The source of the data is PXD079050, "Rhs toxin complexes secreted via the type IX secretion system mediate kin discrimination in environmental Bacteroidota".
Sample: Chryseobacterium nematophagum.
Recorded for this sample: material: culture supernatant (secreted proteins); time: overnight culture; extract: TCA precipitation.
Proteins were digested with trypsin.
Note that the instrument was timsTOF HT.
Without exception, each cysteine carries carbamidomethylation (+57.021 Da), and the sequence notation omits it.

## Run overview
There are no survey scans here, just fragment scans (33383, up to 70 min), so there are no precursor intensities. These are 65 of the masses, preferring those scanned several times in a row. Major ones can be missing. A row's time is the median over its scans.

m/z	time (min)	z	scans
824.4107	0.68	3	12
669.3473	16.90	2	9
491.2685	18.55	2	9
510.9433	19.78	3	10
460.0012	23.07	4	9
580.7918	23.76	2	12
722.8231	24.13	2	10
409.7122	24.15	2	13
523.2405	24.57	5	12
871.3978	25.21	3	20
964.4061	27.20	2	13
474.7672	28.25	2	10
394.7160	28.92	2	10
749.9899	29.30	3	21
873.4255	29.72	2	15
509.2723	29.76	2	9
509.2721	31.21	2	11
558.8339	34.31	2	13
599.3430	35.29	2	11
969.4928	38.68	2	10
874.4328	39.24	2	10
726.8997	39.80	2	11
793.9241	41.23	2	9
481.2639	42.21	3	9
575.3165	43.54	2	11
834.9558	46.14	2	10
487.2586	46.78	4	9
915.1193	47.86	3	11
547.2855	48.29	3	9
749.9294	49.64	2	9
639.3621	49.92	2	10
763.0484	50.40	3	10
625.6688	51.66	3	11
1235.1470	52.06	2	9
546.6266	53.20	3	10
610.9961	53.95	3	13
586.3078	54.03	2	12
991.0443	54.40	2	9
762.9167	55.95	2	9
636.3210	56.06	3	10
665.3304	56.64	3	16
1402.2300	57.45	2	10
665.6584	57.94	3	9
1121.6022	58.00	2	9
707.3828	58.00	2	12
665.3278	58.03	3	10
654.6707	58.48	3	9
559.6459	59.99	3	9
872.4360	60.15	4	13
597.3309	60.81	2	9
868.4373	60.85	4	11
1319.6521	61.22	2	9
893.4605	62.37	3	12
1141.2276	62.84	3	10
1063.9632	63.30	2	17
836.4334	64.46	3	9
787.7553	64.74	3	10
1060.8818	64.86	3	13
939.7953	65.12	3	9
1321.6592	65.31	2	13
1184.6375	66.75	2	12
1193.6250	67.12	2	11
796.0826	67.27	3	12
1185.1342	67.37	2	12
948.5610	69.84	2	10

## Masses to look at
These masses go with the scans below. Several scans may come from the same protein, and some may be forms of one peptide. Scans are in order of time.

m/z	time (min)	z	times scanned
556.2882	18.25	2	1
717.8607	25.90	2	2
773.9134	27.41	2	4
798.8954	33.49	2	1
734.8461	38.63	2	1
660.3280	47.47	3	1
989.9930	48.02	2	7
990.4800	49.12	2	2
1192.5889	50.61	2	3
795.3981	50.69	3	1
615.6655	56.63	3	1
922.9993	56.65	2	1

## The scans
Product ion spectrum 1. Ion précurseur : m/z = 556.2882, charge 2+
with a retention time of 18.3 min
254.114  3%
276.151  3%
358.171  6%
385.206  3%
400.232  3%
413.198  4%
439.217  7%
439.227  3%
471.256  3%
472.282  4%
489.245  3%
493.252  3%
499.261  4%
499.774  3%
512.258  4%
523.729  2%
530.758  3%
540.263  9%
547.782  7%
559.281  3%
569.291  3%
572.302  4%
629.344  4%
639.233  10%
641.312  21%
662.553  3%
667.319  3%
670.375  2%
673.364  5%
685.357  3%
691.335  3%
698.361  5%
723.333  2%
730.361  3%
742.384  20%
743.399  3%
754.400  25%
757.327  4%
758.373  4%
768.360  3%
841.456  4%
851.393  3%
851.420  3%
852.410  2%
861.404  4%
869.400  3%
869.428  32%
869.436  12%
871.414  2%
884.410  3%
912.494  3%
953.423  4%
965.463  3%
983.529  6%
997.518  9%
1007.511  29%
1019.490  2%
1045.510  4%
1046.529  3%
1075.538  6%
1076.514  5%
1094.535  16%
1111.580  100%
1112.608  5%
Annotation: 276.151 y2 +EK; 439.217 y3 +Y; 540.263 y4 +T; 641.312 y5 +T; 754.400 y6 +I; 869.428 y7 +D; 997.518 y8 +K; 499.261 y8^2; 358.171 b3 +NKD; 471.256 b4 +I; 572.302 b5 +T; 965.463 b8 +TYE; 851.420 y7-H2O
Proposed sequence: NKDITTYEK, firm

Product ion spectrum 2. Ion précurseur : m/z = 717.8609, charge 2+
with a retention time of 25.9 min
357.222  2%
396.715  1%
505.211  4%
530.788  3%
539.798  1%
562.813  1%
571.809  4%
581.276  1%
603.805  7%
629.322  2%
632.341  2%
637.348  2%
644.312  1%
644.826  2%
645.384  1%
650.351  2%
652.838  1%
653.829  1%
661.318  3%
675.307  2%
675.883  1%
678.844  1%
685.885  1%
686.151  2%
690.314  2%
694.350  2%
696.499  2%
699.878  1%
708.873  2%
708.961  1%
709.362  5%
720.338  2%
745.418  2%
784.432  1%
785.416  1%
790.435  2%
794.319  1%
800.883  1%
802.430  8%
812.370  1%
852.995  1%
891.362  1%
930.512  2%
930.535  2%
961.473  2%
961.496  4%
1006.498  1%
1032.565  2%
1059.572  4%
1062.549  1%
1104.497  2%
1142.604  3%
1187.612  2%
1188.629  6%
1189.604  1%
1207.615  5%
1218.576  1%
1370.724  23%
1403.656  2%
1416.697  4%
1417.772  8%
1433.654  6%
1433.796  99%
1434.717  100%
Annotation: 745.418 y7; 802.430 y8 +G; 930.535 y9 +K; 1059.572 y10 +E; 603.805 y11^2 +M[Oxidation]; 661.318 y12^2 +D; 690.314 b6; 1104.497 b10; 784.432 y8-H2O; 785.416 y8-NH3; 1142.604 y11-CH4SO; 571.809 y11-CH4SO^2; 629.322 y12-CH4SO^2; 1434.717 parent
Proposed sequence: IDM[Oxidation]EKGEGLDLAK, good

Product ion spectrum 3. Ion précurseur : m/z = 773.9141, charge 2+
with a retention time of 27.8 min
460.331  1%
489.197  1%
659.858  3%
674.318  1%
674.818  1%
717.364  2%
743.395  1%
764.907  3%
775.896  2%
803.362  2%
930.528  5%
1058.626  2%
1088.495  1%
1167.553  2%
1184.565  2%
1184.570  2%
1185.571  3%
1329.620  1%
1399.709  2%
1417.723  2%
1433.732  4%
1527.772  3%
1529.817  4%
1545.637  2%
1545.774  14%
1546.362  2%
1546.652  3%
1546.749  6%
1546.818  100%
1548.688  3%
Annotation: 930.528 y9; 1058.626 y10 +K; 659.858 y12^2 +ME; 1433.732 y13 +D; 717.364 y13^2; 489.197 b4; 674.318 b6 +KG; 803.362 b7 +E; 1088.495 b10 +GLD; 764.907 parent-H2O^2; 1546.818 parent
Proposed sequence: IDMEKGEGLDLAKK, good

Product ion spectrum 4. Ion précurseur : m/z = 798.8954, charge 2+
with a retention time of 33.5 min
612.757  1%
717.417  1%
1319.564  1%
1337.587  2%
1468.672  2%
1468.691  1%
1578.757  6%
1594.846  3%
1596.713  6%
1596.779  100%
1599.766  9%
Annotation: 717.417 y6; 1468.672 y13; 612.757 b11^2; 1337.587 b12 +L; 1319.564 b12-H2O; 1596.779 parent
Proposed sequence: KTGEDFSDTENLLK, good

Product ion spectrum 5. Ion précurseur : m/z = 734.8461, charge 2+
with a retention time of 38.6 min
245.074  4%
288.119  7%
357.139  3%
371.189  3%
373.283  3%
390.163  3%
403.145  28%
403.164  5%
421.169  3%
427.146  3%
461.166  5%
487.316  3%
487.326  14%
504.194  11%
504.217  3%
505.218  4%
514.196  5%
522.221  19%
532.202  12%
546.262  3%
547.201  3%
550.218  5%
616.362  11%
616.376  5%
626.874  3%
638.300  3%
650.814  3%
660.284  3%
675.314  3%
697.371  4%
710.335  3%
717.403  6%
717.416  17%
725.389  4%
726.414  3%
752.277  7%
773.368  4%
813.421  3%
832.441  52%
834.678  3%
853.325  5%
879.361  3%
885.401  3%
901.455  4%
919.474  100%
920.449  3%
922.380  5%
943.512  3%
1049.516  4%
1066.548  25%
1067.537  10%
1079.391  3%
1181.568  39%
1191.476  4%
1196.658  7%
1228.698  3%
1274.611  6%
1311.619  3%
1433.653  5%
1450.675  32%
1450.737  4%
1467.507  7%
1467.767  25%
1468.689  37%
Annotation: 373.283 y3 +LLK; 487.326 y4 +N; 616.362 y5 +E; 717.416 y6 +T; 832.441 y7 +D; 919.474 y8 +S; 1066.548 y9 +F; 1181.568 y10 +D; 288.119 b3 +TGE; 403.145 b4 +D; 550.218 b5 +F; 752.277 b7 +SD; 853.325 b8 +T; 901.455 y8-H2O; 1049.516 y9-NH3; 675.314 y12-H2O^2; 532.202 b5-H2O; 1079.391 b10-NH3; 1191.476 b11-H2O; 522.221 a5; 1468.689 parent
Proposed sequence: TGEDFSDTENLLK, firm

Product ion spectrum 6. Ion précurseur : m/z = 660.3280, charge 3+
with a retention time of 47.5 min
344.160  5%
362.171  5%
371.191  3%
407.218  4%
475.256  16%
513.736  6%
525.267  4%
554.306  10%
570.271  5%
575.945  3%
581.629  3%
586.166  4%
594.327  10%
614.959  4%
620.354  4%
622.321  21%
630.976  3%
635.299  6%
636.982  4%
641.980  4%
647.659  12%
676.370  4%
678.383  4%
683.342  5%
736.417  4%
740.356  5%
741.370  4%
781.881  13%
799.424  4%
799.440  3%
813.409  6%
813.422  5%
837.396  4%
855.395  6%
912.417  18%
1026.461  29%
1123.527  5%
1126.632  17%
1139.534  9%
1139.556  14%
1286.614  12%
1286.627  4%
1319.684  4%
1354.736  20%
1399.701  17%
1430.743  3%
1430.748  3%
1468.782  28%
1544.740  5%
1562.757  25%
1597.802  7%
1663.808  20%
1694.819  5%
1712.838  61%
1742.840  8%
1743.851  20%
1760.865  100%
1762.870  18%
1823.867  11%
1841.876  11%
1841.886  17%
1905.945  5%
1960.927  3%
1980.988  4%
Annotation: 554.306 y4; 683.342 y5 +E; 740.356 y6 +G; 855.395 y7 +D; 912.417 y8 +G; 1026.461 y9 +N; 513.736 y9^2; 1139.534 y10 +I; 570.271 y10^2; 1286.614 y11 +F; 1399.701 y12 +L; 1562.757 y13 +Y; 781.881 y13^2; 1663.808 y14 +T; 1760.865 y15 +P; 362.171 y6-NH3^2; 837.396 y7-H2O; 635.299 y11-NH3^2; 1544.740 y13-H2O; 1742.840 y15-H2O; 1743.851 y15-NH3; 475.256 internal PTYL; 525.267 internal TYLF; 622.321 internal PTYLF
Proposed sequence: AFPTYLFINGDGEEIHR, firm

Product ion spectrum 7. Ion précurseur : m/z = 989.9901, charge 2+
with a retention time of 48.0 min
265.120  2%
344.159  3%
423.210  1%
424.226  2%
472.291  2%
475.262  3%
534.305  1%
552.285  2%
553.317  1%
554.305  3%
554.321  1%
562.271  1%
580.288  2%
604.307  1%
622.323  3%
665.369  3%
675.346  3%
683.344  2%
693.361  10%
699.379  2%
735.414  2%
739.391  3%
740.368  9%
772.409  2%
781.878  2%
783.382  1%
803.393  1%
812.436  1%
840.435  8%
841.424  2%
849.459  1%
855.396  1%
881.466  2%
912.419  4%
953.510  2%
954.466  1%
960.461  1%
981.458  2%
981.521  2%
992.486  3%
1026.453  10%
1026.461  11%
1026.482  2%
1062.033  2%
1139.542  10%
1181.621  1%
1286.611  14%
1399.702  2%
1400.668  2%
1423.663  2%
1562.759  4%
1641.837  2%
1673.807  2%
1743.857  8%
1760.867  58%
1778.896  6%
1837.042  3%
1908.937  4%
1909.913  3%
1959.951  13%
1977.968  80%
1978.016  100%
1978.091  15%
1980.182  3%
The same neutral mass as scan 6, in a different charge state. Shared peaks include that scan's y8, y9, y10, y11, y12, y13, y13^2 and y15.
Annotation: 554.305 y4; 683.344 y5 +E; 740.368 y6 +G; 855.396 y7 +D; 912.419 y8 +G; 1026.461 y9 +N; 1139.542 y10 +I; 1286.611 y11 +F; 1399.702 y12 +L; 1562.759 y13 +Y; 781.878 y13^2; 1760.867 y15 +PT; 954.466 y16^2 +F; 693.361 b6; 840.435 b7 +F; 953.510 b8 +I; 562.271 b5-H2O; 675.346 b6-H2O; 665.369 a6; 812.436 a7; 424.226 internal YLF; 622.323 internal PTYLF
Proposed sequence: AFPTYLFINGDGEEIHR, firm

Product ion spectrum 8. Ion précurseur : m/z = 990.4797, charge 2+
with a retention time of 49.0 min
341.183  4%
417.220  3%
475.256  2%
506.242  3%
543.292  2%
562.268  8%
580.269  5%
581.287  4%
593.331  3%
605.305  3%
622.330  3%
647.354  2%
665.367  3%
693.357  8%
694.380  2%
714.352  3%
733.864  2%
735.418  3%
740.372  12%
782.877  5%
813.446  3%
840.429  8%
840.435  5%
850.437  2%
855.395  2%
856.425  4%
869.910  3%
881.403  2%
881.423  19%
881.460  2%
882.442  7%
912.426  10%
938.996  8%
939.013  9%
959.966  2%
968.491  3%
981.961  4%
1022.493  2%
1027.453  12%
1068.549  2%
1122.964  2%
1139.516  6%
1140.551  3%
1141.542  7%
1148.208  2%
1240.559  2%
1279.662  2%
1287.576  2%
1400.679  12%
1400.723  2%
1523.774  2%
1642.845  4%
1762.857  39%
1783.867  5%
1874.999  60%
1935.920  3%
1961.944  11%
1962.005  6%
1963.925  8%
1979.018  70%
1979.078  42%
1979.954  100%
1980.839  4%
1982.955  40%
Relative to scan 7, this peptide measures about 0.98 Da heavier. Recurring here: that scan's b6, b7, y6, y7 and y8. Moved by the same mass: scan 7's y9 to 1027.453, y11 to 1287.576, y12 to 1400.679.
Annotation: 740.372 y6; 855.395 y7 +D; 912.426 y8 +G; 1027.453 y9 +N[Deamidated]; 1140.551 y10 +I; 1287.576 y11 +F; 1400.679 y12 +L; 881.423 y15^2 +PTY; 417.220 b4; 580.269 b5 +Y; 693.357 b6 +L; 840.429 b7 +F; 1068.549 b9 +IN[Deamidated]; 562.268 b5-H2O; 665.367 a6; 981.961 parent-NH3^2; 1979.954 parent
Proposed sequence: AFPTYLFIN[Deamidated]GDGEEIHR, firm

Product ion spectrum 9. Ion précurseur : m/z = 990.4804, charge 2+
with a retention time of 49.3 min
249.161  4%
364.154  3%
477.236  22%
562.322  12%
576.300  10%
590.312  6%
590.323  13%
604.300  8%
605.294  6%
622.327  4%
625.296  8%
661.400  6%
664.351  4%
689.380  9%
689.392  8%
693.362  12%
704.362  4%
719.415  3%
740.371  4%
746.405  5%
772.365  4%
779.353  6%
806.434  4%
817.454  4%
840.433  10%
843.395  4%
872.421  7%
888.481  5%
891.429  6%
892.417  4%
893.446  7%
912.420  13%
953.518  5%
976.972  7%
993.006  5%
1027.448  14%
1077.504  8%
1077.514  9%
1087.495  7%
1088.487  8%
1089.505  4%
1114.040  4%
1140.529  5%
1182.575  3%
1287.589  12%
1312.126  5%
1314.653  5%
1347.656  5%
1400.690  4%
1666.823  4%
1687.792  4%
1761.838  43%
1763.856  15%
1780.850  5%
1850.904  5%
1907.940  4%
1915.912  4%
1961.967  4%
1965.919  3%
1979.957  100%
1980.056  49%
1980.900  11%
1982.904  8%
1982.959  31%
The same precursor as scan 8 and at about the same time. Shared peaks include scan 8's b6, b7, y6, y8, y9, y10, y11 and y12.
Annotation: 740.371 y6; 912.420 y8 +GD; 1027.448 y9 +N[Deamidated]; 1140.529 y10 +I; 1287.589 y11 +F; 1400.690 y12 +L; 1761.838 y15 +PTY; 693.362 b6; 840.433 b7 +F; 953.518 b8 +I; 872.421 y15-H2O^2; 1979.957 parent; 622.327 internal PTYLF
Proposed sequence: AFPTYLFIN[Deamidated]GDGEEIHR, good

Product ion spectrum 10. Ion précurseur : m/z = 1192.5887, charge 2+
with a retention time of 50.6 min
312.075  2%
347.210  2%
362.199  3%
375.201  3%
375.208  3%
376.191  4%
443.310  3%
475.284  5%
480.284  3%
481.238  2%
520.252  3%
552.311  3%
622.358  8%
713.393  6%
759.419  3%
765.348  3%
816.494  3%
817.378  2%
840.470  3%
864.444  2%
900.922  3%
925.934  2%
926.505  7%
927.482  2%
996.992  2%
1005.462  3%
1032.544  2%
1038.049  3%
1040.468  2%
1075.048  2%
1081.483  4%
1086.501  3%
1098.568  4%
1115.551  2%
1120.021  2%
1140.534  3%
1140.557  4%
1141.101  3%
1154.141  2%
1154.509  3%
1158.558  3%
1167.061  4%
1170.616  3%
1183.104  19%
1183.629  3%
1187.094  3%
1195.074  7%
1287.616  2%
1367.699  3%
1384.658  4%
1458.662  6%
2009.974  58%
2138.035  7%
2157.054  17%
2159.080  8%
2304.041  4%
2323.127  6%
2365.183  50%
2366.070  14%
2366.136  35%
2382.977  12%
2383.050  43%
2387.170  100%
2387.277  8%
Annotation: 362.199 y3 +NTK; 475.284 y4 +I; 622.358 y5 +F; 759.419 y6 +H; 1458.662 y12; 2009.974 y17; 2157.054 y18 +F; 375.201 b3 +NIF; 713.393 b6 +PLQ; 926.505 b8 +NV; 1098.568 b10 +GD; 996.992 y17-NH3^2; 347.210 a3; 552.311 internal PLQNV
Proposed sequence: NIFPLQNVGDYYNSHFINTK, good

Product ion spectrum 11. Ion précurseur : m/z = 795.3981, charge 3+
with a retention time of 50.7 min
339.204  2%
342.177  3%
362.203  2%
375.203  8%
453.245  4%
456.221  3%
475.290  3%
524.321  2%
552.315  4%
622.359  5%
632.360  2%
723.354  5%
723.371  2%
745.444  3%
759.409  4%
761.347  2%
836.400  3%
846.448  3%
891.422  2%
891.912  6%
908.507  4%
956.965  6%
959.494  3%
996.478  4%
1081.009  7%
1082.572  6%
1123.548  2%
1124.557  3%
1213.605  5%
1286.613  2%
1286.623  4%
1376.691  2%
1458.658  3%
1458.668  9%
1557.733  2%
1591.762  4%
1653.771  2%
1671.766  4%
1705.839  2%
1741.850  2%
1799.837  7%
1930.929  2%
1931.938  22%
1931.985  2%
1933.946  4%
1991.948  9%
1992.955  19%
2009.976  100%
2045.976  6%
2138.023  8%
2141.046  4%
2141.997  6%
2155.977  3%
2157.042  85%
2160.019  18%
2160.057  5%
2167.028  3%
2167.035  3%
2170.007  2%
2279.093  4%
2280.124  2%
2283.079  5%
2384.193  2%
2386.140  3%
Same neutral mass as scan 10, at another charge and at about the same time. The peaks in common include scan 10's b3, y3, y4, y5, y6, y12, y17 and y18.
Annotation: 362.203 y3 +NTK; 475.290 y4 +I; 622.359 y5 +F; 759.409 y6 +H; 846.448 y7 +S; 1123.548 y9 +YN; 1286.613 y10 +Y; 1458.668 y12 +GD; 1557.733 y13 +V; 1671.766 y14 +N; 836.400 y14^2; 1799.837 y15 +Q; 956.965 y16^2 +L; 2009.976 y17 +P; 2157.042 y18 +F; 375.203 b3 +NIF; 1653.771 y14-H2O; 891.422 y15-H2O^2; 891.912 y15-NH3^2; 1991.948 y17-H2O; 1992.955 y17-NH3; 996.478 y17-H2O^2; 908.507 b8-H2O; 339.204 internal PLQ; 453.245 internal PLQN; 552.315 internal PLQNV; 1124.557 y9+i
Proposed sequence: NIFPLQNVGDYYNSHFINTK, firm
Likely interfering peptide: NINNPEIDTYMSSYIDELKK [z=3] - 342.177 b3; 456.221 b4; 632.360 y5; 745.444 y6; 1082.572 y9; 1705.839 y14; 1931.938 y16; 2045.976 y17; 2160.019 y18

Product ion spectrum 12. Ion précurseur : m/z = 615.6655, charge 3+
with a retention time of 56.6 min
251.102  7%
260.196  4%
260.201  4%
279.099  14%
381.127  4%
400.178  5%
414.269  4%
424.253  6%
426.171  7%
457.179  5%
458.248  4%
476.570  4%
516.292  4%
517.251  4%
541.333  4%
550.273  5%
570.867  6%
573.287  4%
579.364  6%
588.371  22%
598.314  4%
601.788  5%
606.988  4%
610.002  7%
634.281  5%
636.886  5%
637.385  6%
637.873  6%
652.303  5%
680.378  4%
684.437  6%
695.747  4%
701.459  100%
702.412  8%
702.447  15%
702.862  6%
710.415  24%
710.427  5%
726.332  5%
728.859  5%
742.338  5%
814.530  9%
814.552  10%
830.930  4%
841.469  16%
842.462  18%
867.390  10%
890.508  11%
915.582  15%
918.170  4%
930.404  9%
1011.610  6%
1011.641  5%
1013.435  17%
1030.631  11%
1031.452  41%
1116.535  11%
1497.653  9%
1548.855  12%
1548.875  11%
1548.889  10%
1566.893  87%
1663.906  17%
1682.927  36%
Annotation: 260.196 y2 +IK; 588.371 y5 +NTI; 701.459 y6 +L; 814.530 y7 +I; 915.582 y8 +T; 579.364 y10^2 +KN; 636.886 y11^2 +D; 710.415 y12^2 +F; 1566.893 y13 +F; 841.469 y14^2 +D; 279.099 b2 +YD; 426.171 b3 +F; 930.404 b7; 1031.452 b8 +T; 684.437 y6-NH3; 1011.610 y9-H2O; 1548.875 y13-H2O; 1663.906 y14-H2O; 1013.435 b8-H2O; 251.102 a2; 637.385 y11^2+i
Proposed sequence: YDFFDKNTILNTIIK, firm

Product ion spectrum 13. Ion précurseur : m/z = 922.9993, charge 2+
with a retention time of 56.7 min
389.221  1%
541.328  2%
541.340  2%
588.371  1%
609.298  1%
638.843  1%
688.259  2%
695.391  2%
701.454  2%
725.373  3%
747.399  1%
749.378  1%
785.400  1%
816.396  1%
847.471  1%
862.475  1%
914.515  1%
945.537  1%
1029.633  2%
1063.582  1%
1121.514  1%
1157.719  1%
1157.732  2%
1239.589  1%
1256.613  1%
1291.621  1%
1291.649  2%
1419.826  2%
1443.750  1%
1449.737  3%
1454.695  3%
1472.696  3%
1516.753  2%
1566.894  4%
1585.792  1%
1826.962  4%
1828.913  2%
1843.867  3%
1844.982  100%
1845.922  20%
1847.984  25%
Same neutral mass as scan 12, in a different charge state and at about the same time. The peaks in common include scan 12's y5, y6 and y13.
Annotation: 588.371 y5; 701.454 y6 +L; 1029.633 y9 +NTI; 1157.732 y10 +K; 1419.826 y12 +FD; 1566.894 y13 +F; 688.259 b5; 1472.696 b12; 1585.792 b13 +I; 1239.589 b10-H2O; 1454.695 b12-H2O; 1844.982 parent
Proposed sequence: YDFFDKNTILNTIIK, good

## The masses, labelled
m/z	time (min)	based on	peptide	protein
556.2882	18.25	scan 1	NKDITTYEK	Thioredoxin family protein (A0A3M7LBY7)
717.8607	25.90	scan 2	IDM[Oxidation]EKGEGLDLAK	Thioredoxin family protein (A0A3M7LBY7)
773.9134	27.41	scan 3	IDMEKGEGLDLAKK	Thioredoxin family protein (A0A3M7LBY7)
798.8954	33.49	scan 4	KTGEDFSDTENLLK	Thioredoxin family protein (A0A3M7LBY7)
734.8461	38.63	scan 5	TGEDFSDTENLLK	Thioredoxin family protein (A0A3M7LBY7)
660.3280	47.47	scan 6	AFPTYLFINGDGEEIHR	Thioredoxin family protein (A0A3M7LBY7)
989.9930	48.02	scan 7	AFPTYLFINGDGEEIHR	Thioredoxin family protein (A0A3M7LBY7)
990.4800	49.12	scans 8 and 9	AFPTYLFIN[Deamidated]GDGEEIHR	Thioredoxin family protein (A0A3M7LBY7)
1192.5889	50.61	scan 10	NIFPLQNVGDYYNSHFINTK	Thioredoxin family protein (A0A3M7LBY7)
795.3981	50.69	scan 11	NIFPLQNVGDYYNSHFINTK	Thioredoxin family protein (A0A3M7LBY7)
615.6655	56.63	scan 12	YDFFDKNTILNTIIK	Thioredoxin family protein (A0A3M7LBY7)
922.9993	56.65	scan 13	YDFFDKNTILNTIIK	Thioredoxin family protein (A0A3M7LBY7)

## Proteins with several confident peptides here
- Scans 1, 2, 3, 4, 5, 6, 7, 8, 9, 10, 11, 12 and 13: 8 peptides of Thioredoxin family protein (D1632_08000, A0A3M7LBY7). These scans cover residues 60-93, 98-114, 223-237, 280-288 and 371-384 of its 386 residues.